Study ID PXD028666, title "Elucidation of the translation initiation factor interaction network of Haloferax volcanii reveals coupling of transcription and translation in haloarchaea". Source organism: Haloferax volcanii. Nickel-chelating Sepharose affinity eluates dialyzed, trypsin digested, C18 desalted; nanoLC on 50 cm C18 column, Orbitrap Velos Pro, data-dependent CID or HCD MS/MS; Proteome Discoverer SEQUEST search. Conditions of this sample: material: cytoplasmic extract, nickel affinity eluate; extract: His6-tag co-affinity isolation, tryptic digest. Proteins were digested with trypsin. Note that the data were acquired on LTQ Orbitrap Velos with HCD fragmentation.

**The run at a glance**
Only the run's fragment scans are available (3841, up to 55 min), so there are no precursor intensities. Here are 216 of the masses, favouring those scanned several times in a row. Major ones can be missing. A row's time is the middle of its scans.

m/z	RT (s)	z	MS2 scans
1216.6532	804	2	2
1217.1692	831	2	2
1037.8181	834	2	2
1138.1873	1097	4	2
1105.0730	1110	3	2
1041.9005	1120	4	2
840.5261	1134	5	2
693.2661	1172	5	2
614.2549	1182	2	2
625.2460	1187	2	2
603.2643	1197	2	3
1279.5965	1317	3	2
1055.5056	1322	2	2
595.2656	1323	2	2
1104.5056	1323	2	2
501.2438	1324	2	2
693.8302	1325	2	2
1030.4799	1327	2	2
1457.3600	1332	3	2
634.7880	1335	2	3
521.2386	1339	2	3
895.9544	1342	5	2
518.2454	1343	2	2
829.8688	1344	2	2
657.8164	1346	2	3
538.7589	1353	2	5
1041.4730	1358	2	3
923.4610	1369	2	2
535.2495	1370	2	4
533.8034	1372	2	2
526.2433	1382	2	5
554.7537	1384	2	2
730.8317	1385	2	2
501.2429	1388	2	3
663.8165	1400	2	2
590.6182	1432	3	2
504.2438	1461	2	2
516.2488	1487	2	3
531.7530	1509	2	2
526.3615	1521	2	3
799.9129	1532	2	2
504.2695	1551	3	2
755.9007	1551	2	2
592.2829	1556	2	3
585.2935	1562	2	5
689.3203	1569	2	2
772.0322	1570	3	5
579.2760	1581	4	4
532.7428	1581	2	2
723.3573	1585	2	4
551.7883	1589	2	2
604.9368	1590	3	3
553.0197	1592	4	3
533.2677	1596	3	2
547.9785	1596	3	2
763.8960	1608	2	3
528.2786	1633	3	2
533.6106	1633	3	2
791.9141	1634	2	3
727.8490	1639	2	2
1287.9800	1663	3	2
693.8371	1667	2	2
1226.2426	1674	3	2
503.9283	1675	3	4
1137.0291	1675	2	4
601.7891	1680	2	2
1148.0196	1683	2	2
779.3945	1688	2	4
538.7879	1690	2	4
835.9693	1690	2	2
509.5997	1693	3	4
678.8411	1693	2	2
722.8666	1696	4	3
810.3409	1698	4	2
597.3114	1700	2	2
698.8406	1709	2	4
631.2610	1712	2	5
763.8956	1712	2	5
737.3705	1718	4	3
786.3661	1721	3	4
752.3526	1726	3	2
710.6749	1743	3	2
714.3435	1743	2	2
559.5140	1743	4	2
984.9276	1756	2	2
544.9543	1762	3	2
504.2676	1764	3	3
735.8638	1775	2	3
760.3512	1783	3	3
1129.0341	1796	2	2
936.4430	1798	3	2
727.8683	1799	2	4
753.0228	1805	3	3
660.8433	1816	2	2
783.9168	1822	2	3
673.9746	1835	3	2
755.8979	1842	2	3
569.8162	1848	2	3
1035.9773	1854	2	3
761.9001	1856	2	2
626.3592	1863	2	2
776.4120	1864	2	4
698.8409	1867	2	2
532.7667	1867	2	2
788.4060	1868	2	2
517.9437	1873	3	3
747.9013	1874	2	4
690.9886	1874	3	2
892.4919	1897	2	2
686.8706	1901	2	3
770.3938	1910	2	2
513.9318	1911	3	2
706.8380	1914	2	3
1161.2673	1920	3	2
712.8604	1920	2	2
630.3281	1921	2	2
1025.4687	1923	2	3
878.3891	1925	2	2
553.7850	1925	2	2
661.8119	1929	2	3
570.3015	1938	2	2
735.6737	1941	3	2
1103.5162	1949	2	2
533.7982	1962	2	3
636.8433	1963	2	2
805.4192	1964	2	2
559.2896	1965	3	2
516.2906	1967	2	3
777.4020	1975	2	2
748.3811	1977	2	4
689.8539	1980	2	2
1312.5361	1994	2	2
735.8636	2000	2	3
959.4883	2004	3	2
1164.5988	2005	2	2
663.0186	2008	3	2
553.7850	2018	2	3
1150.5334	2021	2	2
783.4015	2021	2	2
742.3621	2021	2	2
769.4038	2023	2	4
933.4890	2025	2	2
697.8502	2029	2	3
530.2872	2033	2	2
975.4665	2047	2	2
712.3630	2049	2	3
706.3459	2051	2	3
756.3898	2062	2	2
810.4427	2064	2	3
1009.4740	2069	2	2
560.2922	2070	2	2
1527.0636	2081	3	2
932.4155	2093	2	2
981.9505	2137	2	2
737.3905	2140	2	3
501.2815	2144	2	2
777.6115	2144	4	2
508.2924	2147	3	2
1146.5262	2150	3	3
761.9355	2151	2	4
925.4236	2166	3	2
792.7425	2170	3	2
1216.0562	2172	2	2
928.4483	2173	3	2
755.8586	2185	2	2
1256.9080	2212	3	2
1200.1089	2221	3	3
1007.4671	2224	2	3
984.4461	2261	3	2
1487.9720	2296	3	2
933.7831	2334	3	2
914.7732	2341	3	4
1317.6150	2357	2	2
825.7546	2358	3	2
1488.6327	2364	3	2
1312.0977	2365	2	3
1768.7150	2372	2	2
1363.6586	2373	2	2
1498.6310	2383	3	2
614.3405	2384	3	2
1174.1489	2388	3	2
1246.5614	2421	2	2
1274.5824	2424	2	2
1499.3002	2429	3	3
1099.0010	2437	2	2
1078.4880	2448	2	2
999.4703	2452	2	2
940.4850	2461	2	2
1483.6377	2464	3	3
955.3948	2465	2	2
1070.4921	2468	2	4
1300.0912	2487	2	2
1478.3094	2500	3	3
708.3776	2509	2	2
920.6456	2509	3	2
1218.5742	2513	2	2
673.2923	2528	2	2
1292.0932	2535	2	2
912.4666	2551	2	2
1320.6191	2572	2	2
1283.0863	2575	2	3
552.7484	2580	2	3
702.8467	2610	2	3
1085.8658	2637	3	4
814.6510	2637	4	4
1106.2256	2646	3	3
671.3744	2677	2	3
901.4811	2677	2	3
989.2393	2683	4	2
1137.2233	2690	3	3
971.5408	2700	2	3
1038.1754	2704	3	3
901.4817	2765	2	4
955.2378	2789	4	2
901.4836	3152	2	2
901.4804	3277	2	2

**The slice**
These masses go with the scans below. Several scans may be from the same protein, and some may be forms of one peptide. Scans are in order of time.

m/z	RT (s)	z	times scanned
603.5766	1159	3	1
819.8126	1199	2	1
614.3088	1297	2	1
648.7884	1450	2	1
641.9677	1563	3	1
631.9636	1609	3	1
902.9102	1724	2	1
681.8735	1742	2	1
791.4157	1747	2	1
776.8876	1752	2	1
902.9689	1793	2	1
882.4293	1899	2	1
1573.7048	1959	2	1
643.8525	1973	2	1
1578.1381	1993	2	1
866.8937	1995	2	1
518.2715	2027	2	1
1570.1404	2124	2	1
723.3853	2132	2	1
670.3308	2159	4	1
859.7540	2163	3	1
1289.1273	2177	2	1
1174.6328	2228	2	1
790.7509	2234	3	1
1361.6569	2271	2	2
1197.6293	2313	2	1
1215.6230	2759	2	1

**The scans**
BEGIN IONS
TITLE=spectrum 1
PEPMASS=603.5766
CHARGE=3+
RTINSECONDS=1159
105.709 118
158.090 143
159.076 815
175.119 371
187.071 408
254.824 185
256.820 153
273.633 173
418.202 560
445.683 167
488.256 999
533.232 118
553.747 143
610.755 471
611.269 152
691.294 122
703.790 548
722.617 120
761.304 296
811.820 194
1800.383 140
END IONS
Peaks accounted for:
175.119: y1 +R
418.202: y4 +GAD
533.232: y5 +D
610.755: y11(2+)
703.790: y13(2+) +AD
761.304: y14(2+) +D
811.820: y15(2+) +T
187.071: b2 +DA
158.090: y1-NH3
159.076: a2
Shortlist:
#1 DATDADDRGEETDGADR (fairly high)

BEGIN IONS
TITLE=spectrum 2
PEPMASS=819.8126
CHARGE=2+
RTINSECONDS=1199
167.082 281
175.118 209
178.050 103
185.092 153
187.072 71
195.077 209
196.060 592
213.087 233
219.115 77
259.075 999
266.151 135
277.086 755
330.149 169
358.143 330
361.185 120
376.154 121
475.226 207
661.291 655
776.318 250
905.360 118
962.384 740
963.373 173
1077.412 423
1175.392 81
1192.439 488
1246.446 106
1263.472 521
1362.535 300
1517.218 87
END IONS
Peaks accounted for:
175.118: y1 +R
361.185: y3 +GE
475.226: y4 +N
661.291: y6 +GE
776.318: y7 +D
905.360: y8 +E
962.384: y9 +G
1077.412: y10 +D
1192.439: y11 +D
1263.472: y12 +A
1362.535: y13 +V
277.086: b2 +EM(ox)
376.154: b3 +V
1246.446: y12-NH3
213.087: b2-CH4SO
259.075: b2-H2O
358.143: b3-H2O
187.072: internal AD
Shortlist:
#1 EM(ox)VADDGEDGENGER (high)

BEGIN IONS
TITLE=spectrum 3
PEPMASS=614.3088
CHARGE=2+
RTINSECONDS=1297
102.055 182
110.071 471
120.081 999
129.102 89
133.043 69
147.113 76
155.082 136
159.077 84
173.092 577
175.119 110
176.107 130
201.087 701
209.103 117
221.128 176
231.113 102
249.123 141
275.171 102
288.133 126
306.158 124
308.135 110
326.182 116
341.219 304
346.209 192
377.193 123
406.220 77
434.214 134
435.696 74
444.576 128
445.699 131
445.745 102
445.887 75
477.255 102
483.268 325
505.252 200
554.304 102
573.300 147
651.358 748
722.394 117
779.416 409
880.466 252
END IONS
Peaks accounted for:
147.113: y1 +K
275.171: y3 +GA
346.209: y4 +A
483.268: y5 +H
554.304: y6 +A
651.358: y7 +P
326.182: y7(2+)
722.394: y8 +A
779.416: y9 +G
880.466: y10 +T
201.087: b2 +AE
129.102: y1-H2O
173.092: a2
159.077: internal TG
209.103: internal AH
221.128: internal FT-CO
231.113: internal FT-H2O
249.123: internal FT
306.158: internal PAH
377.193: internal APAH
434.214: internal PAHAG
505.252: internal PAHAGA
102.055: immonium E
110.071: immonium H
120.081: immonium F
Shortlist:
#1 AEFTGAPAHAGAK (high)

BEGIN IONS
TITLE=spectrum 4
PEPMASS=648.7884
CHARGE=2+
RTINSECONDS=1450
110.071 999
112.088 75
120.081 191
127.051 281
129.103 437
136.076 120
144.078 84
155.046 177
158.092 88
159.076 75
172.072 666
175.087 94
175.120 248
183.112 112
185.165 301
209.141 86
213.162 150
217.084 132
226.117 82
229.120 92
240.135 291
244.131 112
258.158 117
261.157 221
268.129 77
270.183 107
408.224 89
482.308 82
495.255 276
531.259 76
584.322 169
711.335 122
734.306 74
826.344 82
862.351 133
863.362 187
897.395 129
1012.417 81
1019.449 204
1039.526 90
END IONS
Peaks accounted for:
261.157: y2 +NK
408.224: y3 +F
495.255: y4 +S
711.335: y6 +SE
826.344: y7 +D
897.395: y8 +A
1012.417: y9 +D
172.072: b2 +GN
129.103: y1-H2O
244.131: y2-NH3
155.046: b2-NH3
268.129: b3-NH3
144.078: a2
120.081: immonium F
Shortlist:
#1 GNLDADSESFNK (high)

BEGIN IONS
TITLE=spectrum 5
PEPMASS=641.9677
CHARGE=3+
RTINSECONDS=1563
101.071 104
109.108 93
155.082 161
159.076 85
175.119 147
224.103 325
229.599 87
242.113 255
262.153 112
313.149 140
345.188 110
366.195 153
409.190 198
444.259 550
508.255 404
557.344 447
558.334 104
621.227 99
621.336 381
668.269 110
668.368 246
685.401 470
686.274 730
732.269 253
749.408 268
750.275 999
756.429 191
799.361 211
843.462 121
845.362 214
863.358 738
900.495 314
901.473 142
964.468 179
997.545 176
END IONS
Peaks accounted for: no ion series assigned
Shortlist: unidentified

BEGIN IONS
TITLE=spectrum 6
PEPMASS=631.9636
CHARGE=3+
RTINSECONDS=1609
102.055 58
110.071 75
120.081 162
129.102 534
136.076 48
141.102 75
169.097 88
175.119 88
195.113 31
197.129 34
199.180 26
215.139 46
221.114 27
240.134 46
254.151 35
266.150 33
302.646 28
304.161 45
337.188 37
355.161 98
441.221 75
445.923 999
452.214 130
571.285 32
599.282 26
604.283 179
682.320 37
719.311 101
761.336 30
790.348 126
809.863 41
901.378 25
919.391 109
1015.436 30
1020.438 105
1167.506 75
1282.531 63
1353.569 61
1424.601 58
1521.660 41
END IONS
Peaks accounted for:
175.119: y1 +R
304.161: y2 +E
441.221: y3 +H
221.114: y3(2+)
604.283: y4 +Y
302.646: y4(2+)
719.311: y5 +D
790.348: y6 +A
919.391: y7 +E
1020.438: y8 +T
1167.506: y9 +F
1282.531: y10 +D
1353.569: y11 +A
1424.601: y12 +A
1521.660: y13 +P
761.336: y13(2+)
809.863: y14(2+) +P
901.378: y7-H2O
240.134: internal PAA
266.150: internal PPA
337.188: internal PPAA
355.161: internal PAAD
452.214: internal PPAAD
599.282: internal PPAADF
102.055: immonium E
110.071: immonium H
120.081: immonium F
136.076: immonium Y
Shortlist:
#1 FKPPAADFTEADYHER (high)

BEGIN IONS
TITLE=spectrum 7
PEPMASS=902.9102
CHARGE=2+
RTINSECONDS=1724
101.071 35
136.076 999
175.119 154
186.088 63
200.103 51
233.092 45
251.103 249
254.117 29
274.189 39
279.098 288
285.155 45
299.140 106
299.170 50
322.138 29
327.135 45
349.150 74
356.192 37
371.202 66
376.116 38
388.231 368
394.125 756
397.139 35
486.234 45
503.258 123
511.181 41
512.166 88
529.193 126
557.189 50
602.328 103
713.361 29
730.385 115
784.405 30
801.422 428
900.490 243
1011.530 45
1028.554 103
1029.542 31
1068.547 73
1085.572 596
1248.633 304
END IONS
Peaks accounted for:
175.119: y1 +R
274.189: y2 +V
388.231: y3 +N
503.258: y4 +D
602.328: y5 +V
730.385: y6 +Q
801.422: y7 +A
900.490: y8 +V
1028.554: y9 +Q
1085.572: y10 +G
1248.633: y11 +Y
279.098: b2 +YD
394.125: b3 +D
557.189: b4 +Y
371.202: y3-NH3
486.234: y4-NH3
713.361: y6-NH3
1011.530: y9-NH3
1068.547: y10-NH3
376.116: b3-H2O
251.103: a2
529.193: a4
186.088: internal GQ
200.103: internal AQ
285.155: internal GQV
299.140: internal YY-CO
299.170: internal QVA
327.135: internal YY
349.150: internal YGQ
356.192: internal GQVA
101.071: immonium Q
136.076: immonium Y
Shortlist:
#1 YDDYYGQVAQVDNVR (high)

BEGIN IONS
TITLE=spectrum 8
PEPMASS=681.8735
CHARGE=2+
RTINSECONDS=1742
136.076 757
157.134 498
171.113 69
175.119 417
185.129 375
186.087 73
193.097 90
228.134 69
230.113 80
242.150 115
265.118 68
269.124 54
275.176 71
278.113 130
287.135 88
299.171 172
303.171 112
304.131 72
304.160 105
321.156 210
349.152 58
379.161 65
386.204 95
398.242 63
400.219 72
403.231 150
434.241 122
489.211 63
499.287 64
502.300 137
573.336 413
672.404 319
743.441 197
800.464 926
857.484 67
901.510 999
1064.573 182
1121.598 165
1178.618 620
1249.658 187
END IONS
Peaks accounted for:
175.119: y1 +R
304.160: y2 +E
403.231: y3 +V
502.300: y4 +V
573.336: y5 +A
672.404: y6 +V
743.441: y7 +A
800.464: y8 +G
901.510: y9 +T
1064.573: y10 +Y
1121.598: y11 +G
1178.618: y12 +G
1249.658: y13 +A
185.129: b2 +LA
242.150: b3 +G
299.171: b4 +G
287.135: y2-NH3
386.204: y3-NH3
157.134: a2
171.113: internal AV
186.087: internal AGG
228.134: internal GAV
230.113: internal TGA
265.118: internal YT
278.113: internal GGY
349.152: internal AGGY
379.161: internal GGYT
136.076: immonium Y
Shortlist:
#1 LAGGYTGAVAVVER (high)

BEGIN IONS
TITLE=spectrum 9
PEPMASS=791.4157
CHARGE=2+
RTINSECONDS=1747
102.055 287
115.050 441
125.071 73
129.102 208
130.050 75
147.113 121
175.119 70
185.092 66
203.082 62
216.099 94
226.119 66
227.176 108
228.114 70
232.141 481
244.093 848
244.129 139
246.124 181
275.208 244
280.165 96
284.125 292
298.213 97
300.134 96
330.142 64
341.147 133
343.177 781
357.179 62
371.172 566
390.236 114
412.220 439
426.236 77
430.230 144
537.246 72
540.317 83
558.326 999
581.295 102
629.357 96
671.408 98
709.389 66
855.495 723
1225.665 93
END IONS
Peaks accounted for: no ion series assigned
Shortlist: unidentified

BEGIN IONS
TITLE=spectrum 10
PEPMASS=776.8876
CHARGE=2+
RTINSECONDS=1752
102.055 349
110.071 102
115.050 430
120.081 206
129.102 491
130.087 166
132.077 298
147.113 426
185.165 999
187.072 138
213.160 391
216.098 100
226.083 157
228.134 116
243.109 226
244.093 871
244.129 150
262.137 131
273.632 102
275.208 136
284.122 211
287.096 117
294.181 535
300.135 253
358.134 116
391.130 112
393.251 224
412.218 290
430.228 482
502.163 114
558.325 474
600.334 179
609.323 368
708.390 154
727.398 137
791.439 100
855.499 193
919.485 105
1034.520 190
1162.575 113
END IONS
Peaks accounted for:
147.113: y1 +K
294.181: y2 +F
393.251: y3 +V
609.323: y5 +SE
708.390: y6 +V
213.160: b2 +VL
129.102: y1-H2O
130.087: y1-NH3
919.485: y8-CH4SO
1034.520: y9-CH4SO
1162.575: y10-CH4SO
185.165: a2
358.134: internal NQD
391.130: internal DQM(ox)
102.055: immonium E
120.081: immonium F
Shortlist:
#1 VLNQDQM(ox)VSEVFK (high)

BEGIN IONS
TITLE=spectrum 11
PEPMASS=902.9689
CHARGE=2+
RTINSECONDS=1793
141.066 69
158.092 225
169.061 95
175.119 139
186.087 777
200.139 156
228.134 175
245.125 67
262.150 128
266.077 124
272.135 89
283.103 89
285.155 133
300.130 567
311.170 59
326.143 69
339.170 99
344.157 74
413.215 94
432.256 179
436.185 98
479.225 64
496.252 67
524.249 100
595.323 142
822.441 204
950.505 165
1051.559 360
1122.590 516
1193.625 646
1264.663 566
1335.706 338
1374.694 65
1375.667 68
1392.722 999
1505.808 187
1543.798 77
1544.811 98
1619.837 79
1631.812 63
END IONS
Peaks accounted for:
175.119: y1 +R
262.150: y2 +S
432.256: y4 +GI
595.323: y5 +Y
822.441: y7 +NL
950.505: y8 +Q
1051.559: y9 +T
1122.590: y10 +A
1193.625: y11 +A
1264.663: y12 +A
1335.706: y13 +A
1392.722: y14 +G
1505.808: y15 +L
1619.837: y16 +N
186.087: b2 +NA
300.130: b3 +N
413.215: b4 +L
1543.798: b16
245.125: y2-NH3
169.061: b2-NH3
283.103: b3-NH3
524.249: b6-NH3
158.092: a2
272.135: a3
200.139: internal NL-CO
228.134: internal NL
285.155: internal NLG
326.143: internal TQN-H2O
344.157: internal TQN
1544.811: b16 isotope
Shortlist:
#1 NANLGAAAATQNLYGISR (high)

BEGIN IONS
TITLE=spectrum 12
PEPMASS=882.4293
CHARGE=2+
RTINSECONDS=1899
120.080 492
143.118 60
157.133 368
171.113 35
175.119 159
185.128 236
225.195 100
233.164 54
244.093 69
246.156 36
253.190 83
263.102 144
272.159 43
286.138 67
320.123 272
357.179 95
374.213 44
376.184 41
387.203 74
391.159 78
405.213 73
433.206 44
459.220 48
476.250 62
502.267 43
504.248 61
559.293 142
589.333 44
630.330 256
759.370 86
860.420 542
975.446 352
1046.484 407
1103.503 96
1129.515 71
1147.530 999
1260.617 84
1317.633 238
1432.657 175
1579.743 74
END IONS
Peaks accounted for:
175.119: y1 +R
246.156: y2 +A
374.213: y3 +Q
502.267: y4 +Q
559.293: y5 +G
630.330: y6 +A
759.370: y7 +E
860.420: y8 +T
975.446: y9 +D
1046.484: y10 +A
1147.530: y11 +T
1260.617: y12 +I
1317.633: y13 +G
1432.657: y14 +D
1579.743: y15 +F
185.128: b2 +AL
504.248: b5 +FDG
1129.515: y11-H2O
157.133: a2
476.250: a5
143.118: internal GI-CO
171.113: internal GI
263.102: internal FD
272.159: internal GIT
286.138: internal DGI
320.123: internal FDG
376.184: internal LFD
433.206: internal LFDG
120.080: immonium F
Shortlist:
#1 ALFDGITADTEAGQQAR (high)

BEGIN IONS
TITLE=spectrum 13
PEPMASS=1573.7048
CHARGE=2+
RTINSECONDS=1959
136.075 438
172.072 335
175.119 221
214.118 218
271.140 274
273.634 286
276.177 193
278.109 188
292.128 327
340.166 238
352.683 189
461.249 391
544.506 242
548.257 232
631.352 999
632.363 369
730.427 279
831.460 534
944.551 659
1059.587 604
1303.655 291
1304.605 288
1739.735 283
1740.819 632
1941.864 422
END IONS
Peaks accounted for:
175.119: y1 +R
461.249: y4 +TQG
631.352: y6 +GL
730.427: y7 +V
831.460: y8 +T
944.551: y9 +I
1059.587: y10 +D
1303.655: y12 +ED
1941.864: y18
172.072: b2 +GN
271.140: b3 +V
548.257: b5 +NY
214.118: internal NV
292.128: internal YQ
136.075: immonium Y
Shortlist:
#1 GNVNYQEVSVDSDGTYDEDDITVGLTQGR (fairly high)

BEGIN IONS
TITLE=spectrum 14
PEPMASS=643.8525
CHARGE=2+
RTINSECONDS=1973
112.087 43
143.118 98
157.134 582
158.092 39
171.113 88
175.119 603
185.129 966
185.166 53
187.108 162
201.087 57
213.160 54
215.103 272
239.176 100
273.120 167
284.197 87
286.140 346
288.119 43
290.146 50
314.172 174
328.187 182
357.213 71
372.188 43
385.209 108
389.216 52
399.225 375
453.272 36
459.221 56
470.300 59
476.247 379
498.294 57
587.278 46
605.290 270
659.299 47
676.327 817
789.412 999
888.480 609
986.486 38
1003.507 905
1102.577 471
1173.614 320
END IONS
Peaks accounted for:
175.119: y1 +R
290.146: y2 +D
389.216: y3 +V
476.247: y4 +S
605.290: y5 +E
676.327: y6 +A
789.412: y7 +L
888.480: y8 +V
1003.507: y9 +D
1102.577: y10 +V
1173.614: y11 +A
185.129: b2 +IA
284.197: b3 +V
399.225: b4 +D
498.294: b5 +V
158.092: y1-NH3
273.120: y2-NH3
372.188: y3-NH3
459.221: y4-NH3
587.278: y5-H2O
659.299: y6-NH3
986.486: y9-NH3
157.134: a2
470.300: a5
143.118: internal AV-CO
171.113: internal AV
185.166: internal VL-CO
187.108: internal SV
201.087: internal AE
213.160: internal VL
215.103: internal VD
286.140: internal AVD
288.119: internal AES
314.172: internal VDV
328.187: internal DVL
385.209: internal AVDV
112.087: immonium R-NH3
Shortlist:
#1 IAVDVLAESVDR (high)

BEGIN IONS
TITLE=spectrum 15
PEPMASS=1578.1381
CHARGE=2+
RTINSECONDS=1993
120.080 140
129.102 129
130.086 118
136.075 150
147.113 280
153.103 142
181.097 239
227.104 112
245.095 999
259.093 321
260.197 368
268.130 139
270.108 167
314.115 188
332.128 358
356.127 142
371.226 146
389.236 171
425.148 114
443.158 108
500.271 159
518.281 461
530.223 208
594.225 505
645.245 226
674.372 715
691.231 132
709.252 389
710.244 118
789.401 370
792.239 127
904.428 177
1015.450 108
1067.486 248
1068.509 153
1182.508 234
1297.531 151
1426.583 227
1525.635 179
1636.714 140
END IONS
Peaks accounted for:
147.113: y1 +K
260.197: y2 +I
389.236: y3 +E
518.281: y4 +E
674.372: y6 +GV
789.401: y7 +D
904.428: y8 +D
1067.486: y9 +Y
1182.508: y10 +D
1297.531: y11 +D
1426.583: y12 +E
1525.635: y13 +V
129.102: y1-H2O
130.086: y1-NH3
371.226: y3-H2O
500.271: y4-H2O
270.108: b3-H2O
227.104: internal EP
245.095: internal PM(ox)
259.093: internal EE
314.115: internal PM(ox)S-H2O
332.128: internal PM(ox)S
594.225: internal PM(ox)SFD
709.252: internal PM(ox)SFDD
120.080: immonium F
136.075: immonium Y
Shortlist:
#1 ASEPM(ox)SFDDFEETQVEDDYDDGVEEIK (fairly high)

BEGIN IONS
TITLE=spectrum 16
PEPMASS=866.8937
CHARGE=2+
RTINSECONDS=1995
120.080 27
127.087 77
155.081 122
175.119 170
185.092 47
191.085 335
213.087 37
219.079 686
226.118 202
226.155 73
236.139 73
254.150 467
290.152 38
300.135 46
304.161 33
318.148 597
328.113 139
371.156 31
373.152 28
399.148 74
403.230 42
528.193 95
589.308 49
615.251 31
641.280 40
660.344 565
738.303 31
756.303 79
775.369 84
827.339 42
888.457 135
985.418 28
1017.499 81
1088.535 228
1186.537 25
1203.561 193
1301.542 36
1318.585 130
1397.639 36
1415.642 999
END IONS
Peaks accounted for:
175.119: y1 +R
304.161: y2 +E
403.230: y3 +V
589.308: y4 +W
660.344: y5 +A
775.369: y6 +D
888.457: y7 +L
1017.499: y8 +E
1088.535: y9 +A
1203.561: y10 +D
1318.585: y11 +D
1415.642: y12 +P
219.079: b2 +M(ox)A
318.148: b3 +V
1186.537: y10-NH3
1397.639: y12-H2O
155.081: b2-CH4SO
254.150: b3-CH4SO
300.135: b3-H2O
191.085: a2
290.152: a3
185.092: internal PD-CO
213.087: internal PD
328.113: internal PDD
373.152: internal DAW
399.148: internal PDDA
528.193: internal PDDAE
641.280: internal PDDAEL
Shortlist:
#1 M(ox)AVPDDAELDAWVER (high)

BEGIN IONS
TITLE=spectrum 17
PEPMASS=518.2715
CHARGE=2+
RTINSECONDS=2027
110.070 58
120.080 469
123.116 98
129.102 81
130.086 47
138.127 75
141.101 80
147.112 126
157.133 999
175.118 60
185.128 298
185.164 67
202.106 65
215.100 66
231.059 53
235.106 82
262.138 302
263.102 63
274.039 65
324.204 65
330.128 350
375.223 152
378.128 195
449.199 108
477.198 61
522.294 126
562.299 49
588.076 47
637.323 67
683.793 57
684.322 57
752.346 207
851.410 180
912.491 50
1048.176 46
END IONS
Peaks accounted for:
147.112: y1 +K
262.138: y2 +D
375.223: y3 +L
522.294: y4 +F
637.323: y5 +D
752.346: y6 +D
851.410: y7 +V
185.128: b2 +AL
129.102: y1-H2O
130.086: y1-NH3
157.133: a2
215.100: internal VD
231.059: internal DD
235.106: internal DF-CO
263.102: internal DF
330.128: internal VDD
378.128: internal DDF
477.198: internal VDDF
120.080: immonium F
Shortlist:
#1 ALVDDFLDK (high)

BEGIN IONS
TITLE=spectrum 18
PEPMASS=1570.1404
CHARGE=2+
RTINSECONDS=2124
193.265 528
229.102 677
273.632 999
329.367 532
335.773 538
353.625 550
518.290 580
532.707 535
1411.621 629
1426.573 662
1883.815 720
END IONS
Peaks accounted for:
518.290: y4
1426.573: y12
1883.815: y16
Shortlist:
#1 ASEPMSFDDFEETQVEDDYDDGVEEIK (low)

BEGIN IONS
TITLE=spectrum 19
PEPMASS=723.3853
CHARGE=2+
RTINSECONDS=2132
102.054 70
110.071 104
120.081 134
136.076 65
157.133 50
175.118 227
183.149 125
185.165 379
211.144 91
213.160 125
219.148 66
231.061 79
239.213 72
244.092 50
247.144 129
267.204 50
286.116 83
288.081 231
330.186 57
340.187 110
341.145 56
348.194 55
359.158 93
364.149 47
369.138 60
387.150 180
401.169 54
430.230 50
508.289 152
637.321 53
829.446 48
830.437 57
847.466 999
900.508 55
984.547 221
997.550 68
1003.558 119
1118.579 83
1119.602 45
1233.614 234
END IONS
Peaks accounted for:
175.118: y1 +R
508.289: y4 +SFV
637.321: y5 +E
847.466: y7 +PI
1003.558: y9 +GV
1118.579: y10 +D
1233.614: y11 +D
213.160: b2 +LV
829.446: y7-H2O
830.437: y7-NH3
185.165: a2
183.149: internal PI-CO
211.144: internal PI
219.148: internal FV-CO
231.061: internal DD
247.144: internal FV
288.081: internal DDG
340.187: internal PIE
364.149: internal ESF
387.150: internal VDDG
102.054: immonium E
120.081: immonium F
Shortlist:
#1 LVDDGVPIESFVR (high)

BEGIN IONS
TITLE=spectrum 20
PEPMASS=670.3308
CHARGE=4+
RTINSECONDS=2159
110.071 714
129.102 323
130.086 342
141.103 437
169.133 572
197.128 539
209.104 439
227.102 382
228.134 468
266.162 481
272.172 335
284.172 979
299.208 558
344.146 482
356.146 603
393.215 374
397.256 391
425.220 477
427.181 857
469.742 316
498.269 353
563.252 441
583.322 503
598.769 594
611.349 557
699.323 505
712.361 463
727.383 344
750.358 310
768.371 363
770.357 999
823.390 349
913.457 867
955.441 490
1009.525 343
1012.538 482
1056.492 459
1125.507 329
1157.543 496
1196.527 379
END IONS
Peaks accounted for: no ion series assigned
Shortlist: unknown

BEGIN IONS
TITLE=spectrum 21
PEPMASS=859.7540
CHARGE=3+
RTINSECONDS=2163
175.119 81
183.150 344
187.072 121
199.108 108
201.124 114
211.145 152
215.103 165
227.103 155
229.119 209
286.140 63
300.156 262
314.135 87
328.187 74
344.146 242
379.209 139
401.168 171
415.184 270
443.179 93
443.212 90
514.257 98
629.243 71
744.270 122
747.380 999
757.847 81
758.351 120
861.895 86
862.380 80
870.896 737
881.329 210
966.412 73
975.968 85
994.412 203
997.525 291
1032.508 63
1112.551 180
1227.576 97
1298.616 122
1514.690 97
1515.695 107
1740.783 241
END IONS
Peaks accounted for:
175.119: y1 +R
379.209: y3 +GF
747.380: y7
997.525: y9 +HL
1112.551: y10 +D
1227.576: y11 +D
1298.616: y12 +A
1514.690: y14 +SE
757.847: y14(2+)
1740.783: y16 +PE
870.896: y16(2+)
975.968: y18(2+) +PI
1032.508: y19(2+) +L
215.103: b2 +VD
328.187: b3 +I
443.212: b4 +D
861.895: y16-H2O(2+)
862.380: y16-NH3(2+)
183.150: internal LP-CO
187.072: internal DA
199.108: internal PE-CO
201.124: internal DI-CO
211.145: internal LP
227.103: internal PE
229.119: internal DI
300.156: internal IDA
314.135: internal PES
344.146: internal DID
415.184: internal DIDA
443.179: internal PESE
629.243: internal PESEAD
758.351: y14(2+) isotope
1515.695: y14 isotope
Shortlist:
#1 VDIDALPIPESEADDHLPAAEGFR (high)

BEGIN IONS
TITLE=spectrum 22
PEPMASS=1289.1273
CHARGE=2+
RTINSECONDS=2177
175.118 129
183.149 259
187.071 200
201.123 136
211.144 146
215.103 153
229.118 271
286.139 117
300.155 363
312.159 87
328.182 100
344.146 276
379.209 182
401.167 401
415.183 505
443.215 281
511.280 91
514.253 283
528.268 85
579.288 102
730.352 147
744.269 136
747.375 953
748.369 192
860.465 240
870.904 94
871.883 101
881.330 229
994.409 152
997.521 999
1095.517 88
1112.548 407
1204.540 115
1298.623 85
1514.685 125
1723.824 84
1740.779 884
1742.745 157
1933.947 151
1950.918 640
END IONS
The same neutral mass as scan 21, in a different charge state and at about the same time. Recurring here: that scan's y3, y7, y9, y10, y12, y14, y16 and y16(2+).
Peaks accounted for:
175.118: y1 +R
379.209: y3 +GF
579.288: y5 +AE
747.375: y7 +PA
860.465: y8 +L
997.521: y9 +H
1112.548: y10 +D
1298.623: y12 +AD
1514.685: y14 +SE
1740.779: y16 +PE
870.904: y16(2+)
1950.918: y18 +PI
215.103: b2 +VD
328.182: b3 +I
443.215: b4 +D
514.253: b5 +A
730.352: y7-NH3
1095.517: y10-NH3
183.149: internal LP-CO
187.071: internal DA
201.123: internal DI-CO
211.144: internal LP
229.118: internal DI
300.155: internal IDA
344.146: internal DID
415.183: internal DIDA
Shortlist:
#1 VDIDALPIPESEADDHLPAAEGFR (high)

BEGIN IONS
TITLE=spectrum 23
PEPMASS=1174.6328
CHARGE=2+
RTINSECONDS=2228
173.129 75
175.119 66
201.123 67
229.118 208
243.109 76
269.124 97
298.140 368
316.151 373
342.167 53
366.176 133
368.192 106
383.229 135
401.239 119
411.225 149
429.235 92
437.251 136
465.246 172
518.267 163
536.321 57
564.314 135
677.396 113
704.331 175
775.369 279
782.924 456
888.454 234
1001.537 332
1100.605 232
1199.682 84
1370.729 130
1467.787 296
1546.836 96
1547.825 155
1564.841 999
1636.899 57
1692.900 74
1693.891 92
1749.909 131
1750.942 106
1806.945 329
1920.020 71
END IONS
Peaks accounted for:
175.119: y1 +R
518.267: y6
704.331: y8 +GE
775.369: y9 +A
888.454: y10 +L
1001.537: y11 +L
1100.605: y12 +V
1199.682: y13 +V
1370.729: y15 +GN
1467.787: y16 +P
1564.841: y17 +P
782.924: y17(2+)
1692.900: y19 +GA
1749.909: y20 +G
1806.945: y21 +G
1920.020: y22 +I
229.118: b2 +LD
316.151: b3 +S
429.235: b4 +I
1546.836: y17-H2O
1547.825: y17-NH3
298.140: b3-H2O
411.225: b4-H2O
201.123: a2
401.239: a4
243.109: internal GGGA
269.124: internal PGN
366.176: internal PPGN
368.192: internal PGNV
465.246: internal PPGNV
564.314: internal PPGNVV
1693.891: y19 isotope
Shortlist:
#1 LDSIIGGGAPPGNVVLLAGESGAGAR (high)

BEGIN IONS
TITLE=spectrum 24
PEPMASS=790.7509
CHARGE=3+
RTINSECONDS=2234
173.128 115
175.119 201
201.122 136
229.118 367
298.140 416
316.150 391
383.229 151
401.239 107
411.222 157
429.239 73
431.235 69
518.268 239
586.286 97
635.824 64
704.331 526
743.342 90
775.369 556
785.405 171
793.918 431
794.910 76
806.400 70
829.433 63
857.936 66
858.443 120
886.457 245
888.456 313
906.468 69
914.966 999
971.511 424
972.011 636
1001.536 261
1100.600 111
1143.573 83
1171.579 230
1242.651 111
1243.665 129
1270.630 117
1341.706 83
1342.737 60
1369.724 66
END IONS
Peaks accounted for: no ion series assigned
Shortlist: none found

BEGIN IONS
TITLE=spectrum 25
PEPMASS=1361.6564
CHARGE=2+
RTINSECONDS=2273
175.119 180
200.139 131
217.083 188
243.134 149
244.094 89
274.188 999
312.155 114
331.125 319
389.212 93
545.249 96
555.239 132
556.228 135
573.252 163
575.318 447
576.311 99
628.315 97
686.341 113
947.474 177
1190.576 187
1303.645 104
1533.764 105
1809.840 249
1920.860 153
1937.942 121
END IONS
Peaks accounted for:
175.119: y1 +R
274.188: y2 +V
389.212: y3 +D
575.318: y5 +VS
947.474: y9
1190.576: y11 +NE
1303.645: y12 +I
1533.764: y14 +TE
1809.840: y16 +FE
1937.942: y17 +Q
243.134: b2 +LE
573.252: b5 +SEN
686.341: b6 +I
1920.860: y17-NH3
312.155: b3-H2O
555.239: b5-H2O
556.228: b5-NH3
217.083: internal ES
244.094: internal EN
331.125: internal SEN
Shortlist:
#1 LESENIVQFETEINESGLDVSDVR (high)

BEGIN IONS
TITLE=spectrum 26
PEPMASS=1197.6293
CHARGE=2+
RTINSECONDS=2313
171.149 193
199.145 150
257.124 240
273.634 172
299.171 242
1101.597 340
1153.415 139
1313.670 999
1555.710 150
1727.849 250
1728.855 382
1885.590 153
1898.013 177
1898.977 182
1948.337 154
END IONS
Peaks accounted for:
1101.597: y10
1313.670: y12 +PD
1727.849: y16
199.145: b2 +VV
171.149: a2
257.124: internal GQA
299.171: internal LGQ
1728.855: y16 isotope
Shortlist:
#1 VVLGQAVGDELPDVVTENLEAAR (low)

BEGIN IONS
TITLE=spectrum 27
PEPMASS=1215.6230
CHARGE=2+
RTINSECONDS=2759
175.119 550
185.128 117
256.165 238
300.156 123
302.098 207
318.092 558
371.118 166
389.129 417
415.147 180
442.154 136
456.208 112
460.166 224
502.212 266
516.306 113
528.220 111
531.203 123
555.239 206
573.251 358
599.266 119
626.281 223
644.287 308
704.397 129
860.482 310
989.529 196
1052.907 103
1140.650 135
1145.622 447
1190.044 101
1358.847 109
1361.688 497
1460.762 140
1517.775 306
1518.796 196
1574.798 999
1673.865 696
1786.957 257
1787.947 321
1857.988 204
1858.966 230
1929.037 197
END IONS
Peaks accounted for:
175.119: y1 +R
516.306: y4 +ILD
704.397: y6 +TS
860.482: y8 +GV
989.529: y9 +E
1145.622: y11 +GV
1361.688: y13 +SE
1460.762: y14 +V
1517.775: y15 +G
1574.798: y16 +G
1673.865: y17 +V
1786.957: y18 +I
1857.988: y19 +A
1929.037: y20 +A
318.092: b3 +SDD
389.129: b4 +A
502.212: b5 +L
573.251: b6 +A
644.287: b7 +A
371.118: b4-H2O
555.239: b6-H2O
626.281: b7-H2O
185.128: internal AL
256.165: internal ALA
300.156: internal DAL
302.098: internal DDA
1787.947: y18 isotope
Shortlist:
#1 SDDALAAIVGGVSEGVEGVTSILDR (high)

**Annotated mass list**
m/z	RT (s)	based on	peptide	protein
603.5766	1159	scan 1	DATDADDRGEETDGADR	Uncharacterized protein (A0A8T5CMQ5)
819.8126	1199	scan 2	EM(ox)VADDGEDGENGER	Uncharacterized protein (A0A8T5CMQ5)
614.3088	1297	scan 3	AEFTGAPAHAGAK	Amidohydrolase (A0A8T5BVU9)
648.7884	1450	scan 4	GNLDADSESFNK	csg
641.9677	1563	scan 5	unlabelled	-
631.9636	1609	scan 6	FKPPAADFTEADYHER	YqcI/YcgG family protein (A0A8T5CEM8)
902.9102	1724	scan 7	YDDYYGQVAQVDNVR	ABC transporter substrate-binding protein (A0A8T5C1Z5)
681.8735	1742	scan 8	LAGGYTGAVAVVER	Amidohydrolase (A0A8T5BVU9)
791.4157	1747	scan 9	unlabelled	-
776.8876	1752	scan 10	VLNQDQM(ox)VSEVFK	ABC transporter substrate-binding protein (A0A8T5C1Z5)
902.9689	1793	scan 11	NANLGAAAATQNLYGISR	Amidohydrolase (A0A8T5BVU9)
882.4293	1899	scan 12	ALFDGITADTEAGQQAR	YqcI/YcgG family protein (A0A8T5CEM8)
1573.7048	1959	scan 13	GNVNYQEVSVDSDGTYDEDDITVGLTQGR	csg
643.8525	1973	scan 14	IAVDVLAESVDR	Amidohydrolase (A0A8T5BVU9)
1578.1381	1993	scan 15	ASEPM(ox)SFDDFEETQVEDDYDDGVEEIK	Haloferax alicantei plasmid pHK2 replicon region, ORF1-ORF5 (Q48305)
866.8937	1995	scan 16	M(ox)AVPDDAELDAWVER	Amidohydrolase (A0A8T5BVU9)
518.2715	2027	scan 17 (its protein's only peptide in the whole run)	ALVDDFLDK	radA (rests on one peptide)
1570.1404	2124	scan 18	ASEPMSFDDFEETQVEDDYDDGVEEIK (uncertain)	Haloferax alicantei plasmid pHK2 replicon region, ORF1-ORF5 (Q48305), if the peptide is right
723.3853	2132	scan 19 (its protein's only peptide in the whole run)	LVDDGVPIESFVR	HD domain-containing protein (A0A8T5C8H6) (rests on one peptide)
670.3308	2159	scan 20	unlabelled	-
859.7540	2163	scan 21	VDIDALPIPESEADDHLPAAEGFR	Amidohydrolase (A0A8T5BVU9)
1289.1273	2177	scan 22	VDIDALPIPESEADDHLPAAEGFR	Amidohydrolase (A0A8T5BVU9)
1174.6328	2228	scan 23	LDSIIGGGAPPGNVVLLAGESGAGAR	HTR-like protein (A0A558GBG9)
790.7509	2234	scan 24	unlabelled	-
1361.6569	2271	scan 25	LESENIVQFETEINESGLDVSDVR	HTR-like protein (A0A558GBG9)
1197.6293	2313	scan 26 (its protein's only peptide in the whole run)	VVLGQAVGDELPDVVTENLEAAR (uncertain)	BMP family ABC transporter substrate-binding protein (A0A8T5CPJ0), if the peptide is right (rests on one peptide)
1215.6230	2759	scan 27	SDDALAAIVGGVSEGVEGVTSILDR	Amidohydrolase (A0A8T5BVU9)

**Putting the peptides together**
- Scans 1 and 2: 2 peptides of Uncharacterized protein (JK351_12400, A0A8T5CMQ5). These scans cover residues 127-141 and 153-169 of its 172 residues.
- Scans 3, 8, 11, 14, 16, 21, 22 and 27: 7 peptides of Amidohydrolase (JK351_01440, A0A8T5BVU9). These scans cover residues 59-73, 87-100, 110-133, 226-238, 244-261, 336-360 and 410-421 of its 427 residues.
- Scans 4 and 13: 2 peptides of Cell surface glycoprotein (csg, P25062). These scans cover residues 37-48 and 550-578 of its 827 residues.
- Scans 6 and 12: 2 peptides of YqcI/YcgG family protein (JK351_15555, A0A8T5CEM8). These scans cover residues 103-118 and 185-201 of its 265 residues.
- Scans 7 and 10: 2 peptides of ABC transporter substrate-binding protein (JK351_06255, A0A8T5C1Z5). These scans cover residues 265-279 and 368-380 of its 612 residues.
- Scans 23 and 25: 2 peptides of HTR-like protein (FQA18_08190, A0A558GBG9). These scans cover residues 11-36 and 252-275 of its 278 residues.